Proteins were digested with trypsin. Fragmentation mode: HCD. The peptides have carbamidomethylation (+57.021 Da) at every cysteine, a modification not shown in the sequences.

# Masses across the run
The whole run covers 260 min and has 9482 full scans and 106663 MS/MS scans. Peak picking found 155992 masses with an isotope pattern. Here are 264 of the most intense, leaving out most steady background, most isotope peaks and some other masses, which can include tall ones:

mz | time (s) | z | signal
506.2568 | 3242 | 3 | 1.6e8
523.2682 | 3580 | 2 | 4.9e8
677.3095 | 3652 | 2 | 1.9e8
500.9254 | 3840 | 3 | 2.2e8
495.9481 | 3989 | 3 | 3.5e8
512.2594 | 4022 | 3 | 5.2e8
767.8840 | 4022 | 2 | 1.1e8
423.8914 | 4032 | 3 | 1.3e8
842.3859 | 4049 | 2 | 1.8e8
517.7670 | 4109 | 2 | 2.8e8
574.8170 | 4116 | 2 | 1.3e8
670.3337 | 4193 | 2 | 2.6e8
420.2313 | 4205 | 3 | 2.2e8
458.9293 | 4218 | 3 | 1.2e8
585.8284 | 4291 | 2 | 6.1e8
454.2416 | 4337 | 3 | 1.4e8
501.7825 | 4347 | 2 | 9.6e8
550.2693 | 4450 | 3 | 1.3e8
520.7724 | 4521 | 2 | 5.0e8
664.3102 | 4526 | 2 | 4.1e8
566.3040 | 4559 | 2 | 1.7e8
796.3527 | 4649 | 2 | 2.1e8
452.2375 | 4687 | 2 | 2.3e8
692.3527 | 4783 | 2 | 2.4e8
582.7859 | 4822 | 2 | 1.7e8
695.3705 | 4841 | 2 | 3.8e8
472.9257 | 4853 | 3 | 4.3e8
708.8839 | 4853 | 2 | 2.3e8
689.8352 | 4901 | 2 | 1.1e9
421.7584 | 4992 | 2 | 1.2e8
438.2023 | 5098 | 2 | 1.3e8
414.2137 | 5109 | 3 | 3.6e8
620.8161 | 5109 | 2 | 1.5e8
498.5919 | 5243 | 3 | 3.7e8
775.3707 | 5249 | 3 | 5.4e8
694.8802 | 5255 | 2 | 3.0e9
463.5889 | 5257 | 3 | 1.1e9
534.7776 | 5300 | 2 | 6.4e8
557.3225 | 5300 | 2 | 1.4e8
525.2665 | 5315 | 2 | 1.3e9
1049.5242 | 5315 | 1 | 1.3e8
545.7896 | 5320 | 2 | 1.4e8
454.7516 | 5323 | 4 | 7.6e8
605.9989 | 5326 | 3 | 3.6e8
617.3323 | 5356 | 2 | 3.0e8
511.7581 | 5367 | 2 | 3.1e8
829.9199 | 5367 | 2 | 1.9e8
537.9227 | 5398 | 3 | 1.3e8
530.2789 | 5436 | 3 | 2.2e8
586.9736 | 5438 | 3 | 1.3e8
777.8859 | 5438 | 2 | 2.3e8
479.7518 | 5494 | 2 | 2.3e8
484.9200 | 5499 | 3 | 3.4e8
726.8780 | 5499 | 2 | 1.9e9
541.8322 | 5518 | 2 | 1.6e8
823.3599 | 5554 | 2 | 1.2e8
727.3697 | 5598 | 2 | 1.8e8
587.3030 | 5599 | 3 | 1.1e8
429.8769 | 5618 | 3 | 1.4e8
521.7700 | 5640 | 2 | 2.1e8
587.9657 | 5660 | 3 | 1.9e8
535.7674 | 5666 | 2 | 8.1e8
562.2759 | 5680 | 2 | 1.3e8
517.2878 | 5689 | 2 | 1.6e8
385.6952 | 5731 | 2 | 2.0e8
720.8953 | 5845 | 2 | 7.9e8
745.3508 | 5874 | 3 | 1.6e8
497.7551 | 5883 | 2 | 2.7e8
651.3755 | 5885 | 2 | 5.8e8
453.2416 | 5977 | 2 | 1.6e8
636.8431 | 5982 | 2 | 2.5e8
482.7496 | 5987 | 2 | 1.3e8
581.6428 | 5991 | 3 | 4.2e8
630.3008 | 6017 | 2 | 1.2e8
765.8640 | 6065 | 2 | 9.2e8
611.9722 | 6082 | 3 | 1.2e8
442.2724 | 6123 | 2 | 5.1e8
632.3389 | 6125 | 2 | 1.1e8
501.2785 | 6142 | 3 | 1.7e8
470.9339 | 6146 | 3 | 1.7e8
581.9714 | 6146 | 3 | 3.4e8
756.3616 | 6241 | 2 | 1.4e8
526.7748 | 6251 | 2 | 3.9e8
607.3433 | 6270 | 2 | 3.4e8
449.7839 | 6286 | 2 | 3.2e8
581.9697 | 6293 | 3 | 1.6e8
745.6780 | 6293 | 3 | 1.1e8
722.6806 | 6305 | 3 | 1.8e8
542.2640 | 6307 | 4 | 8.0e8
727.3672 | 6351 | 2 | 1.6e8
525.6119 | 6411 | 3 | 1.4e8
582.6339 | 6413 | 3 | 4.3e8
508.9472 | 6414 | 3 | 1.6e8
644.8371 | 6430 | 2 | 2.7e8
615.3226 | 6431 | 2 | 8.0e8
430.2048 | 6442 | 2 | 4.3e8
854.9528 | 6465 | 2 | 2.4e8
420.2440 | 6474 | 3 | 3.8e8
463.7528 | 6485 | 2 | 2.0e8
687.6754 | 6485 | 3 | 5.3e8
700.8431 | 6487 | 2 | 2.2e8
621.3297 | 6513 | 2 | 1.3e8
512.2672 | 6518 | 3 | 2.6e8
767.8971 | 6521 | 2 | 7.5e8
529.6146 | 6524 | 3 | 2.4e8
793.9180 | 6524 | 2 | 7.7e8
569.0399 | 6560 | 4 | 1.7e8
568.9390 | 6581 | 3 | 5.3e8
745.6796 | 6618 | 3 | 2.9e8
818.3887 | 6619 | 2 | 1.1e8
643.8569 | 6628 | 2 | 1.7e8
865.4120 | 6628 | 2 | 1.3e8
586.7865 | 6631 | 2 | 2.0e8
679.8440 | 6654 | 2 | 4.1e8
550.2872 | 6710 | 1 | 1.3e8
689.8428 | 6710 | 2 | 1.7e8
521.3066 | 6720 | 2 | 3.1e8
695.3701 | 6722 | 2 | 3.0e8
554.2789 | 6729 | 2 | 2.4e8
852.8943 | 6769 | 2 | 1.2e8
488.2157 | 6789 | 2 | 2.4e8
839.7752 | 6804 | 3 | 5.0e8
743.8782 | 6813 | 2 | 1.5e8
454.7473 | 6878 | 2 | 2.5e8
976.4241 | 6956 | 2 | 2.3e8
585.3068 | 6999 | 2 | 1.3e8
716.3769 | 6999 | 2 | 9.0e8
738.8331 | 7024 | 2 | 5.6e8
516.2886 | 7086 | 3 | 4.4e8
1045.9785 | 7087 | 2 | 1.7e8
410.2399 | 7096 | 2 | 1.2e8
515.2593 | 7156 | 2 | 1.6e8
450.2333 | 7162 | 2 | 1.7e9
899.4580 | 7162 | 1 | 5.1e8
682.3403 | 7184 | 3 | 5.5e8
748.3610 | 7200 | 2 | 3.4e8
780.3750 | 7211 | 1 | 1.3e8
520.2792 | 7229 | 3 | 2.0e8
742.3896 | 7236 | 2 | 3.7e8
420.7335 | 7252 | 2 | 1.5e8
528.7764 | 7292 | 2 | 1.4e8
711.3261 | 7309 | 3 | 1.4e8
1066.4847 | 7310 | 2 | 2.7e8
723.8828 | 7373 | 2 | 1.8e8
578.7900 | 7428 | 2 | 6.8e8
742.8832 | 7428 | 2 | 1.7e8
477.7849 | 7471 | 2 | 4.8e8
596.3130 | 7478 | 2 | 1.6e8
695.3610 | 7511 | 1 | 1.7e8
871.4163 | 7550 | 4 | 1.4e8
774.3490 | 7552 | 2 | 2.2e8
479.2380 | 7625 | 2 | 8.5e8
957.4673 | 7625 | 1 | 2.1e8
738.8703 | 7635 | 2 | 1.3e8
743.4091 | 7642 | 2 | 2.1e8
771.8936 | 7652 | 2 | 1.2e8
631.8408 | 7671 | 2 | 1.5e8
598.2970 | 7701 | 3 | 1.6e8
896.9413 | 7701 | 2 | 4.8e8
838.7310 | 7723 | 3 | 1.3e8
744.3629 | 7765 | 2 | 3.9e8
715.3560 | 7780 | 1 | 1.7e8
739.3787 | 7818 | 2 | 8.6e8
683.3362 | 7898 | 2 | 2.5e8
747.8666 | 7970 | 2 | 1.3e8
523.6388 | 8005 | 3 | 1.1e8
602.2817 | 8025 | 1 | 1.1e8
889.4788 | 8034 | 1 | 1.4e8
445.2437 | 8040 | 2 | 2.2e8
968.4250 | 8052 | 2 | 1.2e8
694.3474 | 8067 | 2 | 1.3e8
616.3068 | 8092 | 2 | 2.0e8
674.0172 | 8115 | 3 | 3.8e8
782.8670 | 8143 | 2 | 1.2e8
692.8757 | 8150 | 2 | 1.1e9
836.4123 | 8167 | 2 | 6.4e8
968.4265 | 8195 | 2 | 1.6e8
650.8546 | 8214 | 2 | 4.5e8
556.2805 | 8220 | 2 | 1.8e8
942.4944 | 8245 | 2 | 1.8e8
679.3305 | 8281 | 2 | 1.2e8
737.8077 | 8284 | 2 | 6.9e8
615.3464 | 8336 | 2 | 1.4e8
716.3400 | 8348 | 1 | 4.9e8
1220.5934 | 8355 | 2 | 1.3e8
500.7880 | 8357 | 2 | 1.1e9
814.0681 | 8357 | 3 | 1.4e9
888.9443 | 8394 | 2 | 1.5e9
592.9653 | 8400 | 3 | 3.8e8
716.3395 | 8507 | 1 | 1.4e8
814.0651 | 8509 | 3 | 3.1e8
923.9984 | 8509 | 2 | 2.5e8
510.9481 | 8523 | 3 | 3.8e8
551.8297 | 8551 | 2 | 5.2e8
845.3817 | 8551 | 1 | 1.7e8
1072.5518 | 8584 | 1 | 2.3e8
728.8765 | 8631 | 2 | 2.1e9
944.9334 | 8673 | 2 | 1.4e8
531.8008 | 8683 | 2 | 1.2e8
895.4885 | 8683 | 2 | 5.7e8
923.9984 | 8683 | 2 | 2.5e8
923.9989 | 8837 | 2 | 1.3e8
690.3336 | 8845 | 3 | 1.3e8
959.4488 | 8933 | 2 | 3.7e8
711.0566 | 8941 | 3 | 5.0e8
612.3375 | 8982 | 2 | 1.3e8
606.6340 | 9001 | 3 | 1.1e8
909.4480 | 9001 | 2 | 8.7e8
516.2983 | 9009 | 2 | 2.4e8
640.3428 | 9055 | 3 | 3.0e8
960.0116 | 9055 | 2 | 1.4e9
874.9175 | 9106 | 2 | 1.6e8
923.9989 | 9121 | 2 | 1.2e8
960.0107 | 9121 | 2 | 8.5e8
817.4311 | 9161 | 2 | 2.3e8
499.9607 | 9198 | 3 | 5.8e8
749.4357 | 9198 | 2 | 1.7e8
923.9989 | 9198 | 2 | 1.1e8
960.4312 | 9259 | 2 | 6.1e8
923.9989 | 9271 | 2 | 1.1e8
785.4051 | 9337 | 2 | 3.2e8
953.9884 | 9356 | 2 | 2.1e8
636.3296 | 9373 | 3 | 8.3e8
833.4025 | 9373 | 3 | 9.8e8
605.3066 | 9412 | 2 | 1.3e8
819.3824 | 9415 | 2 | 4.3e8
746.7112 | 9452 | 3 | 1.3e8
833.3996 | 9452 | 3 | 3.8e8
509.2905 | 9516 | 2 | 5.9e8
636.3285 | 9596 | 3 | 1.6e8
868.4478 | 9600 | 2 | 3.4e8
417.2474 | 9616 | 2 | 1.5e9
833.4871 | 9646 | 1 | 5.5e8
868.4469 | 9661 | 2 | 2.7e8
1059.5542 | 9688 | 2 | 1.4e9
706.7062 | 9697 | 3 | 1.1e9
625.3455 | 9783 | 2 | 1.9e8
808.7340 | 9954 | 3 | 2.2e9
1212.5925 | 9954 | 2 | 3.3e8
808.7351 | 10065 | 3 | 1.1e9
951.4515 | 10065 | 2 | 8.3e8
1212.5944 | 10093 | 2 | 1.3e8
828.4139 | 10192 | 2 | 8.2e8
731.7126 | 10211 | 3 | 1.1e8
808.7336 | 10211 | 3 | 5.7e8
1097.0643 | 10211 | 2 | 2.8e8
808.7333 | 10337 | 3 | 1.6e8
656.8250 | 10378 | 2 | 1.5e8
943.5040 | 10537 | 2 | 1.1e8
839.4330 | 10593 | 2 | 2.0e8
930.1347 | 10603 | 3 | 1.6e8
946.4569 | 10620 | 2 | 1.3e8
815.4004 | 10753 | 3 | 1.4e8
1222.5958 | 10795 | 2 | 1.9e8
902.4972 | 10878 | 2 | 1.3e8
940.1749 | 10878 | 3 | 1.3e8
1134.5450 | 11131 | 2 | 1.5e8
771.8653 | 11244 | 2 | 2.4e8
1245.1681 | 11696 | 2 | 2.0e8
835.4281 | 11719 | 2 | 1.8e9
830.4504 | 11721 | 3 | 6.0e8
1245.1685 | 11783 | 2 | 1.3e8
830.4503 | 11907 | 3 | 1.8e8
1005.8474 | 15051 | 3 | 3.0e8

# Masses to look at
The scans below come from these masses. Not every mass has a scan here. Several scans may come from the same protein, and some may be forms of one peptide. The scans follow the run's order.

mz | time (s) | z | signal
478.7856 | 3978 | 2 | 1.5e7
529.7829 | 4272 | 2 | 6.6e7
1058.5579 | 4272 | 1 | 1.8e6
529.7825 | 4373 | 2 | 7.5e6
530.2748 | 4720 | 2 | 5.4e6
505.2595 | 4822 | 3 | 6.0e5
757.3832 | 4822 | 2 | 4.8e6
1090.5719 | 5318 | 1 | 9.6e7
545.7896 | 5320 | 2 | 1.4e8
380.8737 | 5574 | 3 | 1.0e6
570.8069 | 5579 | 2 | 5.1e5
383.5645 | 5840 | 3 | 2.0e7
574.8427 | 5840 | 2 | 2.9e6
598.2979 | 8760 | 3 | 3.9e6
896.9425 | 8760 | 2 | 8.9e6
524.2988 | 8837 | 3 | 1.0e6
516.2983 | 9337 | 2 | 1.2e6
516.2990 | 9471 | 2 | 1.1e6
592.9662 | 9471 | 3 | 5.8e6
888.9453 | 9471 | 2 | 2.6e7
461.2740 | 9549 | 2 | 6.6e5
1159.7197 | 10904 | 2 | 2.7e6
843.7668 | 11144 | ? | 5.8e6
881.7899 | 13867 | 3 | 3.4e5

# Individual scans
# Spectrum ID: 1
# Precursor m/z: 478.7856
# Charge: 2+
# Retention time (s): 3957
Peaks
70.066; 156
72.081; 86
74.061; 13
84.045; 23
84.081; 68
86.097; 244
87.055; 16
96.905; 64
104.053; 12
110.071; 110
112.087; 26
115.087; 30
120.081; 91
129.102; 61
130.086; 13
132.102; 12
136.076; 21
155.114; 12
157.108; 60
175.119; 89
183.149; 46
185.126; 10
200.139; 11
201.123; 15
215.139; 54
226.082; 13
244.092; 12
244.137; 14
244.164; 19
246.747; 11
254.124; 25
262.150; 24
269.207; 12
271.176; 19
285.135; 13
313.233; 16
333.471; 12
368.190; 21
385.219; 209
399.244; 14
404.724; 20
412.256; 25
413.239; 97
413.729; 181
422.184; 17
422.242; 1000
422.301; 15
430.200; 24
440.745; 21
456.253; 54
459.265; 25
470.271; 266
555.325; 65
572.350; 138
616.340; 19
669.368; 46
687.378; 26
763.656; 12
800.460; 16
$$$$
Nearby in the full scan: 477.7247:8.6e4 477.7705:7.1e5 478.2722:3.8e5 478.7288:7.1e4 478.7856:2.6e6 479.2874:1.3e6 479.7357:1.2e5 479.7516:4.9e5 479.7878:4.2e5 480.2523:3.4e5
Rank 1: unassigned

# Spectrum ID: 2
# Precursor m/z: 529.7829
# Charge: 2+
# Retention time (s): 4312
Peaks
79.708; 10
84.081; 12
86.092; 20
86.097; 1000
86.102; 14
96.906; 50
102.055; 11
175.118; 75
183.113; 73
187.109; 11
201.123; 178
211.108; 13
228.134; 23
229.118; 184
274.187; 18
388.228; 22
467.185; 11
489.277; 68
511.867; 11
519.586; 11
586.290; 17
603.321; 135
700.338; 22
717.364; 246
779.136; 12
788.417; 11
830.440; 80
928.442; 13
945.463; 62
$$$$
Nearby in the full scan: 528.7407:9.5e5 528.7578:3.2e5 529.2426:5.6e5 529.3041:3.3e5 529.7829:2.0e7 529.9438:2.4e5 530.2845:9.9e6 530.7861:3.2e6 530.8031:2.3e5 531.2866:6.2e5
Rank 1: IDINNTNVR - 85%; IDLNNTNVR - 15%
The sequence fits with Ile and with Leu.
Marked peaks for the leading candidate: 175.118 y_1; 274.187 y_2; 388.228 y_3; 489.277 y_4; 603.321 y_5; 717.364 y_6; 830.440 y_7; 945.463 y_8; 229.118 b_2; 586.290 y_5-NH3; 700.338 y_6-NH3; 928.442 y_8-NH3; 211.108 b_2-H2O; 201.123 a_2; 228.134 internal IN; 86.097 imm(L/I)

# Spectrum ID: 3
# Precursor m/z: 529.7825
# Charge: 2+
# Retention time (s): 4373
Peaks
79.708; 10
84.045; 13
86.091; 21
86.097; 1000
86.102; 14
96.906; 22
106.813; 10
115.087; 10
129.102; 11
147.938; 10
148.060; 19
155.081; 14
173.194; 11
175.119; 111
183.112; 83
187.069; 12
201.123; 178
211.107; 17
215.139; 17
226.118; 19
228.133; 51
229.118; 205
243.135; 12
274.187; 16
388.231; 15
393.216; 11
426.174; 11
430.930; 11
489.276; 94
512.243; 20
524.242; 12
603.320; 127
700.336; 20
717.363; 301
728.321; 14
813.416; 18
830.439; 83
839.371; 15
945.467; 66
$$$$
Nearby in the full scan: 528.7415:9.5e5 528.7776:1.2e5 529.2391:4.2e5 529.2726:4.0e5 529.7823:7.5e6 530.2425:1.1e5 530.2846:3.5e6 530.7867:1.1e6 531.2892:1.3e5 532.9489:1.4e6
Same precursor as scan 2. Recurring here: scan 2's y_1, y_2, y_3, y_4, y_5, y_6, y_7 and y_8.
Rank 1: IDINNTNVR - 85%; IDLNNTNVR - 15%
The sequence fits with Ile and with Leu.
Marked peaks for the leading candidate: 175.119 y_1; 274.187 y_2; 388.231 y_3; 489.276 y_4; 603.320 y_5; 717.363 y_6; 830.439 y_7; 945.467 y_8; 229.118 b_2; 700.336 y_6-NH3; 813.416 y_7-NH3; 211.107 b_2-H2O; 201.123 a_2; 228.133 internal IN; 86.097 imm(L/I)

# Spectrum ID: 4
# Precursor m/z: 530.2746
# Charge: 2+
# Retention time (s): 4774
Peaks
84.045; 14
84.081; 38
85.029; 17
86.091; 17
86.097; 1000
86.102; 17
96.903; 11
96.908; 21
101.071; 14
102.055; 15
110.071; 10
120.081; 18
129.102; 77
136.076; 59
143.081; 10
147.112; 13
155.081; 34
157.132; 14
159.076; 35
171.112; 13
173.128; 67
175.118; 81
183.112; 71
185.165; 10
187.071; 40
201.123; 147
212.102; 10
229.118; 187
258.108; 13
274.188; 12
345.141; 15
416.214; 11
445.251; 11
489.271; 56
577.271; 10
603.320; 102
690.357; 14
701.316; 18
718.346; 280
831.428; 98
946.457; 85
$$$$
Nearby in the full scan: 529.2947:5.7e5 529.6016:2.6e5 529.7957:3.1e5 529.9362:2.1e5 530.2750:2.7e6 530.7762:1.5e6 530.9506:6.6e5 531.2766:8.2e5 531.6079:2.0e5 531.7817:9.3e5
Compared with scan 2, the neutral mass is about 0.98 Da heavier. Shared peaks include scan 2's b_2, y_1, y_2, y_4 and y_5. Shifted by that mass: scan 2's y_6 to 718.346, y_7 to 831.428, y_8 to 946.457.
Rank 1: IDIN(deam)NTNVR - 80%; IDLN(deam)NTNVR - 15%
The sequence fits with Ile and with Leu.
Marked peaks for the leading candidate: 175.118 y_1; 274.188 y_2; 489.271 y_4; 603.320 y_5; 718.346 y_6; 831.428 y_7; 416.214 y_7^2; 946.457 y_8; 229.118 b_2; 701.316 y_6-NH3; 201.123 a_2; 86.097 imm(L/I)

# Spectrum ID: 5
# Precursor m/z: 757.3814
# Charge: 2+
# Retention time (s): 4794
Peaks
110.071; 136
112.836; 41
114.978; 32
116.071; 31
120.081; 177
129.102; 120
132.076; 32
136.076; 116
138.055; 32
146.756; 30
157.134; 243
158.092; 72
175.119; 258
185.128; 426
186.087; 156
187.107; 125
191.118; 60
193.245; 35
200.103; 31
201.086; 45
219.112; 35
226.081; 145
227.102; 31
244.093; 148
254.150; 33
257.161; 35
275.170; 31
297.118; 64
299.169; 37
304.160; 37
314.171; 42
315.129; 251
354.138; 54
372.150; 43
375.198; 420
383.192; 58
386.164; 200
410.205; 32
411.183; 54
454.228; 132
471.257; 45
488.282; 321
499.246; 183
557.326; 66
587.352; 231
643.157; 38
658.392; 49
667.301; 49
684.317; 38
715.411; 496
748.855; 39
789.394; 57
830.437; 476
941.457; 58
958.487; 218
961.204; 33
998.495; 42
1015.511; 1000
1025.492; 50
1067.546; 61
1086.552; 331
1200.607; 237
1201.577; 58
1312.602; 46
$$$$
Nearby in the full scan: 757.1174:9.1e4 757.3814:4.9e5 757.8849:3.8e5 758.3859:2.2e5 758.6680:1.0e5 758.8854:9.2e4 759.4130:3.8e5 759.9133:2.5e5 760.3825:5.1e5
Rank 1: IAENAGQN(deam)GAVIAER - 99%
Marked peaks: 175.119 y_1; 304.160 y_2; 375.198 y_3; 488.282 y_4; 587.352 y_5; 658.392 y_6; 715.411 y_7; 830.437 y_8; 958.487 y_9; 1015.511 y_10; 1086.552 y_11; 1200.607 y_12; 185.128 b_2; 314.171 b_3; 499.246 b_5; 158.092 y_1-NH3; 471.257 y_4-NH3; 941.457 y_9-NH3; 998.495 y_10-NH3; 1312.602 y_13-NH3; 410.205 b_4-H2O; 411.183 b_4-NH3; 667.301 b_7-NH3; 157.134 a_2; 186.087 internal NA; 201.086 internal AE; 226.081 internal EN-H2O; 244.093 internal EN; 297.118 internal AEN-H2O; 315.129 internal AEN; 372.150 internal ENAG; 386.164 internal AENA

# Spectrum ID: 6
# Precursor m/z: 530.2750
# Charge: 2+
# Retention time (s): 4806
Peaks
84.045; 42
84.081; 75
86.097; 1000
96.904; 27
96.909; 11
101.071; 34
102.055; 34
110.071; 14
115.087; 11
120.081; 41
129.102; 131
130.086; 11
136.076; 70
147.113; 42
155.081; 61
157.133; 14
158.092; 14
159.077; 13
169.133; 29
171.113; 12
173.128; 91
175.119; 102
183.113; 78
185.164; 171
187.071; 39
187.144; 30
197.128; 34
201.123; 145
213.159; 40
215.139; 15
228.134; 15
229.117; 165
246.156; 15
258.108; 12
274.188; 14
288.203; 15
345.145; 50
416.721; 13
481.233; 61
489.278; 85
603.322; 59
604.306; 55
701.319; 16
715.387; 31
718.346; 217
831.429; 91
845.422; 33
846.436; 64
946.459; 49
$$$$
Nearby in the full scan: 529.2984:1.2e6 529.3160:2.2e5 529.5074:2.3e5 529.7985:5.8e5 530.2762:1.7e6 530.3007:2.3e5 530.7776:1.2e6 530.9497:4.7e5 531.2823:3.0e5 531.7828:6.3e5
Compared with scan 2, the neutral mass is about 0.98 Da heavier. Recurring here: scan 2's b_2, y_1, y_2, y_4 and y_5. Moved by the same mass: scan 2's y_6 to 718.346, y_7 to 831.429, y_8 to 946.459.
Rank 1: IDIN(deam)NTNVR - 60%; IDLNN(deam)TNVR - 25%; IDLN(deam)NTNVR - 10%
Marked peaks for the leading candidate: 175.119 y_1; 274.188 y_2; 489.278 y_4; 603.322 y_5; 718.346 y_6; 831.429 y_7; 946.459 y_8; 229.117 b_2; 158.092 y_1-NH3; 701.319 y_6-NH3; 201.123 a_2; 86.097 imm(L/I)

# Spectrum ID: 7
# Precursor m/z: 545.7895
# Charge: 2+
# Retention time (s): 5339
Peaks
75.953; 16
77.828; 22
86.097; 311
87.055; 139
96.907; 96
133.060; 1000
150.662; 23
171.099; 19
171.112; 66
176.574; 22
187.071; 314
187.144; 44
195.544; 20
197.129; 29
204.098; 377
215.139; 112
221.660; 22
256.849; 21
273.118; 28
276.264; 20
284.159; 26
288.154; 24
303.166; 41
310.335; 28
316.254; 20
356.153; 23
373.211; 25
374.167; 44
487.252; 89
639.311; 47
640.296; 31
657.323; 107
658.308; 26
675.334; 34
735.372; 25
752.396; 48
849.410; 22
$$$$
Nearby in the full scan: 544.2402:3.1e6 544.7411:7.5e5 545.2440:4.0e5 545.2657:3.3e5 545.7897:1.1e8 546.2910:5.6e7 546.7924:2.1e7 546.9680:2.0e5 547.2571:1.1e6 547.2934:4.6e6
Rank 1: ITSNASTIVAN - 99%
Marked peaks: 133.060 y_1; 204.098 y_2; 303.166 y_3; 215.139 b_2; 487.252 b_5; 675.334 b_7; 187.071 y_2-NH3; 197.129 b_2-H2O; 284.159 b_3-H2O; 657.323 b_7-H2O; 658.308 b_7-NH3; 187.144 a_2; 171.112 internal VA; 273.118 internal SNA; 373.211 internal ASTI; 374.167 internal TSNA; 86.097 imm(L/I); 87.055 imm(N)

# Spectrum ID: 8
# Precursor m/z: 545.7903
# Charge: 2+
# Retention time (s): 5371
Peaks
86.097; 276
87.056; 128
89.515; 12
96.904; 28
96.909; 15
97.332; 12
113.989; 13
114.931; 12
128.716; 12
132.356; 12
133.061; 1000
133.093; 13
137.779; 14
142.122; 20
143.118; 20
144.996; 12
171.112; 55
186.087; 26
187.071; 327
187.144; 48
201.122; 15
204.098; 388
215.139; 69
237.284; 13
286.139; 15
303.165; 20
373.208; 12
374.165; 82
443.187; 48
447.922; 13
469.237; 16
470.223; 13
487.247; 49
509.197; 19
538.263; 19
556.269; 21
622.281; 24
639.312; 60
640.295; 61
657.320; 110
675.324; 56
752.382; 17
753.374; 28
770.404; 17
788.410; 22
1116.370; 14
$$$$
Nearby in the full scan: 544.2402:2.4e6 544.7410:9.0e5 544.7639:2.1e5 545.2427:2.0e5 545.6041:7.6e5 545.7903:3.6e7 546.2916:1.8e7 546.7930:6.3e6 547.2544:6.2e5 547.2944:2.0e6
Same precursor as scan 7. Recurring here: scan 7's b_2, b_5, b_7, y_1, y_2 and y_3.
Rank 1: ITSNASTIVAN - 99%
Marked peaks: 133.061 y_1; 204.098 y_2; 303.165 y_3; 215.139 b_2; 487.247 b_5; 675.324 b_7; 788.410 b_8; 186.087 y_2-H2O; 187.071 y_2-NH3; 286.139 y_3-NH3; 469.237 b_5-H2O; 470.223 b_5-NH3; 556.269 b_6-H2O; 657.320 b_7-H2O; 770.404 b_8-H2O; 187.144 a_2; 143.118 internal VA-CO; 171.112 internal VA; 373.208 internal ASTI; 374.165 internal TSNA; 86.097 imm(L/I); 87.056 imm(N)

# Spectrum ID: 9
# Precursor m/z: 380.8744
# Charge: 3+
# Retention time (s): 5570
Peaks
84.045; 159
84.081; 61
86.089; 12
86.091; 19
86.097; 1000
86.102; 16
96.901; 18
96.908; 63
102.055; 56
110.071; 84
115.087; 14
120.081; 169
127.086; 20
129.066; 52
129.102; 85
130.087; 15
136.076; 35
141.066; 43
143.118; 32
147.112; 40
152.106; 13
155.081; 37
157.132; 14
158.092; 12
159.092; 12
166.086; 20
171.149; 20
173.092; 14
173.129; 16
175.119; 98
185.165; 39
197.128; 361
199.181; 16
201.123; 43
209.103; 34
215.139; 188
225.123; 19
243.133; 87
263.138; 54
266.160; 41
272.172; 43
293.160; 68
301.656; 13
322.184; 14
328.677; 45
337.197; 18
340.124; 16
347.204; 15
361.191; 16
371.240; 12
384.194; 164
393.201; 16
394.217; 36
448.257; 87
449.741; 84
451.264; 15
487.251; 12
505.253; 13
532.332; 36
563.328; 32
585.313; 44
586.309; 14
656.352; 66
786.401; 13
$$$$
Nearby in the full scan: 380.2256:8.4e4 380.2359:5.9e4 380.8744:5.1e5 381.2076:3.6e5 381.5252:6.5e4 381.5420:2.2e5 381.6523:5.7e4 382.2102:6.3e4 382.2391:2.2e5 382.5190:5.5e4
Rank 1: EILEAHKGPF - 99%
Marked peaks: 166.086 y_1; 263.138 y_2; 448.257 y_4; 585.313 y_5; 293.160 y_5^2; 656.352 y_6; 328.677 y_6^2; 393.201 y_7^2; 449.741 y_8^2; 243.133 b_2; 384.194 y_7-H2O^2; 225.123 b_2-H2O; 102.055 a_1; 215.139 a_2; 127.086 internal GP-CO; 155.081 internal GP; 209.103 internal AH; 266.160 internal HK; 337.197 internal AHK; 394.217 internal AHKG; 84.045 imm(E-H2O); 84.081 imm(K-NH3); 86.097 imm(L/I); 110.071 imm(H); 120.081 imm(F)

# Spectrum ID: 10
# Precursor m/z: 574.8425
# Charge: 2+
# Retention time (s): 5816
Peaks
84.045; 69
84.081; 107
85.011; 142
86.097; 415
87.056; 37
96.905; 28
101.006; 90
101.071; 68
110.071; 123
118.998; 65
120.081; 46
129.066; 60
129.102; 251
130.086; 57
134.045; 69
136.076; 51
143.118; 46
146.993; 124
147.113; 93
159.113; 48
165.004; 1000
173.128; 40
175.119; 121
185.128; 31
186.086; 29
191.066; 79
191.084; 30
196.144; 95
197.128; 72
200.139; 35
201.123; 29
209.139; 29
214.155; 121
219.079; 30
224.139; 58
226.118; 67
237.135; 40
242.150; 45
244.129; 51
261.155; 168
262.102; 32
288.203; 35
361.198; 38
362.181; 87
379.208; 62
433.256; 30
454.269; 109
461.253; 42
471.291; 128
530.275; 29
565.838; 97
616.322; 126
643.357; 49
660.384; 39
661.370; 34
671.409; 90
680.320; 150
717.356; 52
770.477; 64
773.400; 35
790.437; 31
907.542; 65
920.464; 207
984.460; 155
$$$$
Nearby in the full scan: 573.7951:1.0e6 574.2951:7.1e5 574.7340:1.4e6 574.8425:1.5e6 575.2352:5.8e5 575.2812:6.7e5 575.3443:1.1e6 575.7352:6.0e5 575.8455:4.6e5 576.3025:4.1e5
Rank 1: QIHVSLPINK - 99%
Marked peaks: 147.113 y_1; 261.155 y_2; 471.291 y_4; 671.409 y_6; 770.477 y_7; 907.542 y_8; 454.269 y_8^2; 242.150 b_2; 379.208 b_3; 129.102 y_1-H2O; 130.086 y_1-NH3; 244.129 y_2-NH3; 224.139 b_2-H2O; 361.198 b_3-H2O; 362.181 b_3-NH3; 461.253 b_4-NH3; 660.384 b_6-H2O; 661.370 b_6-NH3; 101.071 a_1; 214.155 a_2; 565.838 p-H2O^2; 84.045 imm(Q-NH3); 84.081 imm(K-NH3); 86.097 imm(L/I); 87.056 imm(N); 110.071 imm(H)

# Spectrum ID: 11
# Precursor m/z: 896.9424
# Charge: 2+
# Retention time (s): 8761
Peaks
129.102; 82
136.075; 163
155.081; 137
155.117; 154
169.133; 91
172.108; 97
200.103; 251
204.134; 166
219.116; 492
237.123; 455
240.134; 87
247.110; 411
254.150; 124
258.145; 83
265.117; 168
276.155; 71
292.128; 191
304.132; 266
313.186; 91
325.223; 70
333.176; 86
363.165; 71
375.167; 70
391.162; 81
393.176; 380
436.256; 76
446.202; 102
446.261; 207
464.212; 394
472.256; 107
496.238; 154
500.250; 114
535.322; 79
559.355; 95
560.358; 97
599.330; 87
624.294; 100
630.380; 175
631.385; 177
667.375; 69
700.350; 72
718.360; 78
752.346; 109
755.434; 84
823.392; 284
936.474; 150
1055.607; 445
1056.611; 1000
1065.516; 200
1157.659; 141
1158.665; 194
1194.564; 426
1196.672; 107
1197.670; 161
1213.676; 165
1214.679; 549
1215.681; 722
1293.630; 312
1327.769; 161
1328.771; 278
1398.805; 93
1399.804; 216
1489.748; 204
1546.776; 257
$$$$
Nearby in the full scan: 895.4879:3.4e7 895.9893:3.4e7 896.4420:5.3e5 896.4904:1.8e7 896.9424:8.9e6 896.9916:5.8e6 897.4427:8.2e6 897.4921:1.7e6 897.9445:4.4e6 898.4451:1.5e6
Rank 1: M(ox)VAPVVDEIAQQYEGK - 99%
Marked peaks: 204.134 y_2; 333.176 y_3; 496.238 y_4; 624.294 y_5; 752.346 y_6; 823.392 y_7; 936.474 y_8; 1065.516 y_9; 1546.776 y_14; 247.110 b_2; 129.102 y_1-H2O; 254.150 b_3-CH4SO; 219.116 a_2; 313.186 internal IAQ; 136.075 imm(Y)

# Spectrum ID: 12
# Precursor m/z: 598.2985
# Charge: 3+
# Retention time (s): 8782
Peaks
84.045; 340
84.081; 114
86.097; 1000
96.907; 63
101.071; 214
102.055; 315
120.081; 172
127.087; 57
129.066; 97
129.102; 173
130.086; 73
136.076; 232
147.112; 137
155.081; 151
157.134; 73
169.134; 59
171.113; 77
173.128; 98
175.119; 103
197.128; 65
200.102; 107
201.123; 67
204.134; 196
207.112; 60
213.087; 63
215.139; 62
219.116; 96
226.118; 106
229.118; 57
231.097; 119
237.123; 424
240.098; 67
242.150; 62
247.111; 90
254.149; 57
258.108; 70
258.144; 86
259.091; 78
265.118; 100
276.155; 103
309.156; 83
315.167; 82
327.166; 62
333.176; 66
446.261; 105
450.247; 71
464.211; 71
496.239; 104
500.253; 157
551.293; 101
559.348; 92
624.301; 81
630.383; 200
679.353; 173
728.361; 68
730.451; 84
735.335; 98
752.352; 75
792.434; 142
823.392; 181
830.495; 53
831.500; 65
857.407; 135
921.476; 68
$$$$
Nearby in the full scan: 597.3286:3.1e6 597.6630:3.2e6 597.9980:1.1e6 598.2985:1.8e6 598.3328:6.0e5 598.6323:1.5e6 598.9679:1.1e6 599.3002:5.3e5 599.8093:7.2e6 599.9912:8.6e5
Same neutral mass as scan 11, in a different charge state and at about the same time. Recurring here: that scan's b_2, y_2, y_3, y_4, y_5, y_6 and y_7.
Rank 1: M(ox)VAPVVDEIAQQYEGK - 99%
Marked peaks: 147.112 y_1; 204.134 y_2; 333.176 y_3; 496.239 y_4; 624.301 y_5; 752.352 y_6; 823.392 y_7; 247.111 b_2; 728.361 b_7; 857.407 b_8; 129.102 y_1-H2O; 130.086 y_1-NH3; 315.167 y_3-H2O; 735.335 y_6-NH3; 254.149 b_3-CH4SO; 219.116 a_2; 84.045 imm(E-H2O); 84.081 imm(K-NH3); 86.097 imm(L/I); 101.071 imm(Q); 102.055 imm(E); 136.076 imm(Y)

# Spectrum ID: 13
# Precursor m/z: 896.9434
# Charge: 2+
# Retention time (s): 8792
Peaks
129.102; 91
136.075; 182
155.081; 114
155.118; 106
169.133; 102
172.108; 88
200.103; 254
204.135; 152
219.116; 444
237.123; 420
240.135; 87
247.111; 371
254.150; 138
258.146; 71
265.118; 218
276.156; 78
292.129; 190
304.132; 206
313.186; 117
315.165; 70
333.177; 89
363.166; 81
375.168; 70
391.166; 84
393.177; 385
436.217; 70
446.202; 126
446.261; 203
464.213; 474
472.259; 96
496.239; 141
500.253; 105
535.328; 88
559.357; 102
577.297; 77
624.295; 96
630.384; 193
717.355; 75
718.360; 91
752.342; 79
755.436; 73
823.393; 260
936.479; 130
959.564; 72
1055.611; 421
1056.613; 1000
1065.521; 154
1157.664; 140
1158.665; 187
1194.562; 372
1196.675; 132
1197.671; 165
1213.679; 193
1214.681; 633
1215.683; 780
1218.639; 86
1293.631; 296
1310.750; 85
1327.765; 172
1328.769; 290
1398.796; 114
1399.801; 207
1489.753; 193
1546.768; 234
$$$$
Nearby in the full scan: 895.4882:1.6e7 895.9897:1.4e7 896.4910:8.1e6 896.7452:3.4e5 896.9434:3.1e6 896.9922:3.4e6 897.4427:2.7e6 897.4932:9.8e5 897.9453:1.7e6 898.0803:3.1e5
The same neutral mass as scan 12, in a different charge state and at about the same time. Recurring here: scan 12's b_2, y_2, y_3, y_4, y_5 and y_7.
Rank 1: M(ox)VAPVVDEIAQQYEGK - 99%
Marked peaks: 204.135 y_2; 333.177 y_3; 496.239 y_4; 624.295 y_5; 823.393 y_7; 936.479 y_8; 1065.521 y_9; 1546.768 y_14; 247.111 b_2; 129.102 y_1-H2O; 315.165 y_3-H2O; 254.150 b_3-CH4SO; 219.116 a_2; 136.075 imm(Y)

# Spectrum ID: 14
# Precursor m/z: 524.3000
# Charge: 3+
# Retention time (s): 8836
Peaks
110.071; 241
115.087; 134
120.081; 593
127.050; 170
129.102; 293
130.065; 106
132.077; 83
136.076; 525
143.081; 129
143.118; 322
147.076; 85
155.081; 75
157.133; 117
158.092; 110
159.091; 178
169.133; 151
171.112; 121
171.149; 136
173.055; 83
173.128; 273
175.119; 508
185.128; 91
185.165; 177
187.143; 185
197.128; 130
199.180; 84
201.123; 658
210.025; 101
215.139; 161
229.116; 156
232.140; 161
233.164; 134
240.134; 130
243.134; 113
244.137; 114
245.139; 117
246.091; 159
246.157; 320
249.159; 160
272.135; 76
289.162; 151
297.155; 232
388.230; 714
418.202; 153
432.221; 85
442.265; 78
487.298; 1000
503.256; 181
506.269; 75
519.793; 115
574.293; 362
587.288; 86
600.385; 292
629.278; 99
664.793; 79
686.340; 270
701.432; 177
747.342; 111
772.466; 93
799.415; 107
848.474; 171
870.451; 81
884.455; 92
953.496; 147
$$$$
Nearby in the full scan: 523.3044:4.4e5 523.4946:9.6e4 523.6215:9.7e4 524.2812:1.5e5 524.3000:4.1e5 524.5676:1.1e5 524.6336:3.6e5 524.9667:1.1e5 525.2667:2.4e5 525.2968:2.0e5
Rank 1: DIEKEALATLVVNR - 99%
Marked peaks: 175.119 y_1; 289.162 y_2; 388.230 y_3; 487.298 y_4; 600.385 y_5; 701.432 y_6; 772.466 y_7; 229.116 b_2; 686.340 b_6; 799.415 b_7; 870.451 b_8; 158.092 y_1-NH3; 272.135 y_2-NH3; 953.496 b_9-H2O; 201.123 a_2; 442.265 internal KEAL

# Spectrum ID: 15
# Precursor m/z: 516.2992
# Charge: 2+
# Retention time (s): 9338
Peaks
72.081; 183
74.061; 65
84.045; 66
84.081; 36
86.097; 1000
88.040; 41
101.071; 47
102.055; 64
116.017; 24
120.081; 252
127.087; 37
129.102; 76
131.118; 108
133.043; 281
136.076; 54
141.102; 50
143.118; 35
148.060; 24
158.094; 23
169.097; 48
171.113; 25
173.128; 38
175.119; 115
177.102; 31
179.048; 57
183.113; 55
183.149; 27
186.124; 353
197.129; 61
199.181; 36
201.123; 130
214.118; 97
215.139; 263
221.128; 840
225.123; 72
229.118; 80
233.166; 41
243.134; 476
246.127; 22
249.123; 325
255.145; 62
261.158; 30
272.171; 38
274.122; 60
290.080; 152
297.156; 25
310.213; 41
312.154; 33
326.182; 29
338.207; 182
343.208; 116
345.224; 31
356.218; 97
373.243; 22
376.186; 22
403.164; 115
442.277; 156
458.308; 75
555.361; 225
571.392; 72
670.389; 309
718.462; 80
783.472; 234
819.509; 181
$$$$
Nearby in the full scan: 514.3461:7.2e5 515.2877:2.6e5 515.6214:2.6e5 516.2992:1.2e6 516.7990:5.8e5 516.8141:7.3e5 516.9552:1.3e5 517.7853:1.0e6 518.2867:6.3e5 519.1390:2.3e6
Rank 1: TFDLLGLPR - 95%
Marked peaks: 175.119 y_1; 272.171 y_2; 442.277 y_4; 555.361 y_5; 783.472 y_7; 249.123 b_2; 158.094 y_1-NH3; 255.145 y_2-NH3; 74.061 a_1; 221.128 a_2; 143.118 internal LG-CO; 171.113 internal LG; 201.123 internal DL-CO; 229.118 internal DL; 376.186 internal FDL; 86.097 imm(L/I); 88.040 imm(D); 120.081 imm(F)

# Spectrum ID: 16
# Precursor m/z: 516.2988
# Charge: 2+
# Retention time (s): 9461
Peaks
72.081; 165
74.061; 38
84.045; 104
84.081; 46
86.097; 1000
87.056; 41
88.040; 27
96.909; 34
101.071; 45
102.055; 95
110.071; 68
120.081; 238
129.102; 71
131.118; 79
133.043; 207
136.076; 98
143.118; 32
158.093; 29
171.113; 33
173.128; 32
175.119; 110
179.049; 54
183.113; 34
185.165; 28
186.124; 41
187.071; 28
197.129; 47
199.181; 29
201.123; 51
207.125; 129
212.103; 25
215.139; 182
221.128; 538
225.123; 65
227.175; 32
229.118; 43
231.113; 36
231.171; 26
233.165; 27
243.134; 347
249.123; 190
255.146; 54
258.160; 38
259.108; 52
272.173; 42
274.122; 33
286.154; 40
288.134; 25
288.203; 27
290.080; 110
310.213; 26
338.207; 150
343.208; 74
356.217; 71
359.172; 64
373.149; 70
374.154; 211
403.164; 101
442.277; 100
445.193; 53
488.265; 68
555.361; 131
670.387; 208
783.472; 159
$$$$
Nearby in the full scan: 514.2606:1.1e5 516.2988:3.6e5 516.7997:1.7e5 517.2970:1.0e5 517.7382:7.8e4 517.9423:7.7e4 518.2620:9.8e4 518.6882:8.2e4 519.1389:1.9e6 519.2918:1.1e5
The same precursor as scan 15, but 2 min later. Shared peaks include that scan's b_2, y_1, y_2, y_4, y_5 and y_7.
Rank 1: TFDLLGLPR - 90%; TFLDLGLPR - 5%
The order of two neighbouring residues is in doubt.
Marked peaks for the leading candidate: 175.119 y_1; 272.173 y_2; 442.277 y_4; 555.361 y_5; 783.472 y_7; 249.123 b_2; 158.093 y_1-NH3; 255.146 y_2-NH3; 231.113 b_2-H2O; 74.061 a_1; 221.128 a_2; 143.118 internal LG-CO; 171.113 internal LG; 199.181 internal LL-CO; 201.123 internal DL-CO; 227.175 internal LL; 229.118 internal DL; 86.097 imm(L/I); 88.040 imm(D); 120.081 imm(F)

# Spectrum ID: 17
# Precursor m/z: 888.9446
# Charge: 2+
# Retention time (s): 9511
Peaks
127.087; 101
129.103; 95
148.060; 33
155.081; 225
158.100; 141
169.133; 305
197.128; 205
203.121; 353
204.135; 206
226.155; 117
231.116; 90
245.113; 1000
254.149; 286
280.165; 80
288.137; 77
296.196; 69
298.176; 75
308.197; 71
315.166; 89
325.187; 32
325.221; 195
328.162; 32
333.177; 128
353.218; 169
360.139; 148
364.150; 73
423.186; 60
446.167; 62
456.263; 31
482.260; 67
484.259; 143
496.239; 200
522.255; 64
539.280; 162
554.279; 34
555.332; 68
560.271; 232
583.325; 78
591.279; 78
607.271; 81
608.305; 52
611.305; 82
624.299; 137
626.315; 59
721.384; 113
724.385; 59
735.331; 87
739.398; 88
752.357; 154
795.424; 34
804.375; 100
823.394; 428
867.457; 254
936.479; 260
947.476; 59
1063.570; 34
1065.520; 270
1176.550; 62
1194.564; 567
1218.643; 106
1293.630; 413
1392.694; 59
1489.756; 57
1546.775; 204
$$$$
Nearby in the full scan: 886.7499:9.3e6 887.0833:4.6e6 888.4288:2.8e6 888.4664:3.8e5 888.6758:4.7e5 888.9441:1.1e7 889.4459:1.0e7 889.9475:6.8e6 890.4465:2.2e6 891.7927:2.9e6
Relative to scan 11, this peptide measures about 16.00 Da lighter. The peaks in common include that scan's y_3, y_4, y_5, y_6, y_7, y_8, y_9 and y_14. Shifted by that mass: that scan's b_2 to 231.116.
Rank 1: MVAPVVDEIAQQYEGK - 99%
Marked peaks: 204.135 y_2; 333.177 y_3; 496.239 y_4; 624.299 y_5; 752.357 y_6; 823.394 y_7; 936.479 y_8; 1065.520 y_9; 1546.775 y_14; 231.116 b_2; 129.103 y_1-H2O; 315.166 y_3-H2O; 607.271 y_5-NH3; 735.331 y_6-NH3; 203.121 a_2; 296.196 internal PVV; 328.162 internal AQQ

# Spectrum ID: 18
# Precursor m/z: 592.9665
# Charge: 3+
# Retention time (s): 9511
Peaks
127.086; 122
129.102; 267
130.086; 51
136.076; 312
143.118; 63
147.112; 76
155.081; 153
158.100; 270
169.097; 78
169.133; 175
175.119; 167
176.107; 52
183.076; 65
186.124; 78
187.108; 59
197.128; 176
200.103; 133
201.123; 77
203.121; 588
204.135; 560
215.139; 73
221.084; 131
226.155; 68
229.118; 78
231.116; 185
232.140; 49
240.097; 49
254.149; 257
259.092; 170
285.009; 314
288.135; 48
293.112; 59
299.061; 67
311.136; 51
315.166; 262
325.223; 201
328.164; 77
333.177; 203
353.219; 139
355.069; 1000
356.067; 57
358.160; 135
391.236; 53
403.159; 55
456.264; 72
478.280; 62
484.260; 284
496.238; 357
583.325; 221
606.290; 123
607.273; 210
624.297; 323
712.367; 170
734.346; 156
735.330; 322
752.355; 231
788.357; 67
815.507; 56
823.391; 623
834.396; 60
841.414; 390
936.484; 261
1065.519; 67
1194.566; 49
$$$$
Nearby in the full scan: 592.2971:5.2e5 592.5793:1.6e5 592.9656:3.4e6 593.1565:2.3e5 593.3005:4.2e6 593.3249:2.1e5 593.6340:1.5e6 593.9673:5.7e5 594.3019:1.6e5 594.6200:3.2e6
Same neutral mass as scan 17, in a different charge state and at about the same time. Recurring here: that scan's y_2, y_3, y_4, y_5, y_6, y_7, y_8 and y_9.
Rank 1: MVAPVVDEIAQQYEGK - 99%
Marked peaks: 147.112 y_1; 204.135 y_2; 333.177 y_3; 496.238 y_4; 624.297 y_5; 752.355 y_6; 823.391 y_7; 936.484 y_8; 1065.519 y_9; 231.116 b_2; 712.367 b_7; 841.414 b_8; 129.102 y_1-H2O; 130.086 y_1-NH3; 186.124 y_2-H2O; 187.108 y_2-NH3; 315.166 y_3-H2O; 606.290 y_5-H2O; 607.273 y_5-NH3; 734.346 y_6-H2O; 735.330 y_6-NH3; 203.121 a_2; 169.097 internal AP; 169.133 internal PV-CO; 197.128 internal PV; 200.103 internal AQ; 293.112 internal YE; 358.160 internal DEI; 136.076 imm(Y)

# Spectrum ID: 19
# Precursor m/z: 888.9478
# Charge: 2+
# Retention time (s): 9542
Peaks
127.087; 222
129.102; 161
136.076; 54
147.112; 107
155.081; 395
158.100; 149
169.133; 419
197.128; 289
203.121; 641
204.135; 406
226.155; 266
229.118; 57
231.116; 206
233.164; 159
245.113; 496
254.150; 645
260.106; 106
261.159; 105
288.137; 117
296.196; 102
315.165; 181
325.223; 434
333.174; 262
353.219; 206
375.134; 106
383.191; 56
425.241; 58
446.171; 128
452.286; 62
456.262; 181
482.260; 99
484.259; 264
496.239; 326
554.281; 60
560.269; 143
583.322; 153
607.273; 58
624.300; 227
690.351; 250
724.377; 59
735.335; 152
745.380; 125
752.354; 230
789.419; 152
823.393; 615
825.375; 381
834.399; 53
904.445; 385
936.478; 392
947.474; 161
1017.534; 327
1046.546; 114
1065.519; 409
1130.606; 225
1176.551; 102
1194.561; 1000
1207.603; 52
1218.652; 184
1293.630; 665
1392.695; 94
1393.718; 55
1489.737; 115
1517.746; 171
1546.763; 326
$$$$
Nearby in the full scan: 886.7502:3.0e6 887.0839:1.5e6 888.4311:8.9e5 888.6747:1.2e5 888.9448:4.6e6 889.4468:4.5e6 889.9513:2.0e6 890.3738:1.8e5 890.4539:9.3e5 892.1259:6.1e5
Same neutral mass as scan 18, at another charge. The peaks in common include scan 18's y_2, y_3, y_4, y_5, y_6, y_7, y_8 and y_9.
Rank 1: MVAPVVDEIAQQYEGK - 99%
Marked peaks: 147.112 y_1; 204.135 y_2; 333.174 y_3; 496.239 y_4; 624.300 y_5; 752.354 y_6; 823.393 y_7; 936.478 y_8; 1065.519 y_9; 1546.763 y_14; 231.116 b_2; 129.102 y_1-H2O; 315.165 y_3-H2O; 607.273 y_5-NH3; 735.335 y_6-NH3; 203.121 a_2; 296.196 internal PVV; 136.076 imm(Y)

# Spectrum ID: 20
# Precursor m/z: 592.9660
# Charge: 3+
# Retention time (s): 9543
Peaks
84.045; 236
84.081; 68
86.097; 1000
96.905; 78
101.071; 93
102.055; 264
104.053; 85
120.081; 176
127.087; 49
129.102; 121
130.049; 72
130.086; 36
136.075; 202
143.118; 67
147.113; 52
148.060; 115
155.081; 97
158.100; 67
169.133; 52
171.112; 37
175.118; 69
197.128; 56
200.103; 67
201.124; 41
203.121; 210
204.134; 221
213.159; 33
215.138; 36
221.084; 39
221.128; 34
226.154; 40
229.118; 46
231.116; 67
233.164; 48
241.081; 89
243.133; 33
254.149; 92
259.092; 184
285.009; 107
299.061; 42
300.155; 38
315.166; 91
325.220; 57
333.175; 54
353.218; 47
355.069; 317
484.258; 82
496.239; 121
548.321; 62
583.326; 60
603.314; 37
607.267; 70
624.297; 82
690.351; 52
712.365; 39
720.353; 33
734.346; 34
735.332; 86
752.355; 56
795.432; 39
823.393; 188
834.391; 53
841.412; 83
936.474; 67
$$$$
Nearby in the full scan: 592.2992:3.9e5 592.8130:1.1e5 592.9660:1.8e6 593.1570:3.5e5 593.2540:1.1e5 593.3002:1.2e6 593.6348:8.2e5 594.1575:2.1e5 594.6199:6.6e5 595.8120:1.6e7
The same precursor as scan 18. Recurring here: that scan's y_1, y_2, y_3, y_4, y_5, y_6, y_7 and y_8.
Rank 1: MVAPVVDEIAQQYEGK - 99%
Marked peaks: 147.113 y_1; 204.134 y_2; 333.175 y_3; 496.239 y_4; 624.297 y_5; 752.355 y_6; 823.393 y_7; 936.474 y_8; 231.116 b_2; 712.365 b_7; 841.412 b_8; 129.102 y_1-H2O; 130.086 y_1-NH3; 315.166 y_3-H2O; 607.267 y_5-NH3; 734.346 y_6-H2O; 735.332 y_6-NH3; 203.121 a_2; 143.118 internal VA-CO; 169.133 internal PV-CO; 171.112 internal VA; 197.128 internal PV; 200.103 internal AQ; 215.138 internal EI-CO; 243.133 internal EI; 84.045 imm(E-H2O); 84.081 imm(K-NH3); 86.097 imm(L/I); 101.071 imm(Q); 102.055 imm(E); 104.053 imm(M); 136.075 imm(Y)

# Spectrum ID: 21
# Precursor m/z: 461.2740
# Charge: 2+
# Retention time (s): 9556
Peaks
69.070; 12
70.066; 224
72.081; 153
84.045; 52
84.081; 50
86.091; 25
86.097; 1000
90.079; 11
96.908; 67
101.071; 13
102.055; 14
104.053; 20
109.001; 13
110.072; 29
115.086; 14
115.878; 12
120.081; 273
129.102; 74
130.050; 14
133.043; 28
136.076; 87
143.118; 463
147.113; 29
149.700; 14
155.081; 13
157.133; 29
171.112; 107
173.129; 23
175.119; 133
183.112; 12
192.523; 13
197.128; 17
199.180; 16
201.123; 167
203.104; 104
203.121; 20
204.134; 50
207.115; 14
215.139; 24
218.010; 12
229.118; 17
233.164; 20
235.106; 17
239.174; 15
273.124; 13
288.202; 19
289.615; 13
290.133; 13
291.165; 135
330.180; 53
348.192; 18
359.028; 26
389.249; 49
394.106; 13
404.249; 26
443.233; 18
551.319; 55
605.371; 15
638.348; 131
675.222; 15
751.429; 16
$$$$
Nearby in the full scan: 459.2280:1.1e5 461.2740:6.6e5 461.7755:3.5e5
Rank 1: GLLSFISGK - 99%
Marked peaks: 147.113 y_1; 204.134 y_2; 291.165 y_3; 404.249 y_4; 551.319 y_5; 638.348 y_6; 751.429 y_7; 171.112 b_2; 129.102 y_1-H2O; 143.118 a_2; 173.129 internal LS-CO; 183.112 internal LS-H2O; 201.123 internal LS; 235.106 internal SF; 330.180 internal LSF-H2O; 348.192 internal LSF; 84.081 imm(K-NH3); 86.097 imm(L/I); 120.081 imm(F)

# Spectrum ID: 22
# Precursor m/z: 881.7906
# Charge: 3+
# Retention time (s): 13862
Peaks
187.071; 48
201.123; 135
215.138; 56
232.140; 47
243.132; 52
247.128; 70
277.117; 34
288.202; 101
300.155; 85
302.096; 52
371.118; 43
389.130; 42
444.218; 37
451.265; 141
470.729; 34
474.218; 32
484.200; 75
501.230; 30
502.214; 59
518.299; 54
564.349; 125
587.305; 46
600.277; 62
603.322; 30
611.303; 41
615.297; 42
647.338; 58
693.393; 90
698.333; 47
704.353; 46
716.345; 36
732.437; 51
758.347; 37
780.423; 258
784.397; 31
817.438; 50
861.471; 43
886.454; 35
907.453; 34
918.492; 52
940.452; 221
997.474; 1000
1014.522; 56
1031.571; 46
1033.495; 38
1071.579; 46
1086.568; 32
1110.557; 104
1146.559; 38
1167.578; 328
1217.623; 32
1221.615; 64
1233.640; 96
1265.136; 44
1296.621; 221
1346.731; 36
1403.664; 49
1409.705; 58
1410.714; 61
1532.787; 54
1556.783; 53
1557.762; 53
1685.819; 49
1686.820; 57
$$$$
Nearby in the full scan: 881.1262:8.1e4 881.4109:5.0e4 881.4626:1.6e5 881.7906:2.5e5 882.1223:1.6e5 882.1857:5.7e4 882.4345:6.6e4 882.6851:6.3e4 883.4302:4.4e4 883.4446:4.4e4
Rank 1: LSN(deam)GEITLKEFIEALGCSELYQK - 60%
Marked peaks: 1557.762 y_13; 1686.820 y_14; 201.123 b_2; 502.214 b_5; 615.297 b_6; 716.345 b_7; 1086.568 b_10; 1233.640 b_11; 1346.731 b_12; 484.200 b_5-H2O; 698.333 b_7-H2O; 474.218 a_5; 587.305 a_6

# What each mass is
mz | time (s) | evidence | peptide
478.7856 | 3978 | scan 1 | not assigned
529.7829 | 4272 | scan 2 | IDINNTNVR
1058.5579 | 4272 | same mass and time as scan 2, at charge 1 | IDINNTNVR
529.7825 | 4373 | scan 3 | IDINNTNVR
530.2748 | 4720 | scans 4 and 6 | IDIN(deam)NTNVR (I or L uncertain)
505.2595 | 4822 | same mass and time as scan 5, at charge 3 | IAENAGQN(deam)GAVIAER
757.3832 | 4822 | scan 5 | IAENAGQN(deam)GAVIAER
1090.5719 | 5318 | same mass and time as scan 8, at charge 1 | ITSNASTIVAN
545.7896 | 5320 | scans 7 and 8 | ITSNASTIVAN
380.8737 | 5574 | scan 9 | EILEAHKGPF
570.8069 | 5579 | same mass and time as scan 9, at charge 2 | EILEAHKGPF
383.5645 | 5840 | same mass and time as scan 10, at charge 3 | QIHVSLPINK
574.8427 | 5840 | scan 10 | QIHVSLPINK
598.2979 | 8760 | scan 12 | M(ox)VAPVVDEIAQQYEGK
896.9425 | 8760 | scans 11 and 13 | M(ox)VAPVVDEIAQQYEGK
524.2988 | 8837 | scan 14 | DIEKEALATLVVNR
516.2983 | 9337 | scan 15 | TFDLLGLPR
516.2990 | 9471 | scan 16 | TFDLLGLPR
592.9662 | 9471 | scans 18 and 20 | MVAPVVDEIAQQYEGK
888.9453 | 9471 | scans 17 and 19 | MVAPVVDEIAQQYEGK
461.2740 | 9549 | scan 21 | GLLSFISGK
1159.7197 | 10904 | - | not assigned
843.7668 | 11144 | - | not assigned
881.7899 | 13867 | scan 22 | LSN(deam)GEITLKEFIEALGCSELYQK (uncertain)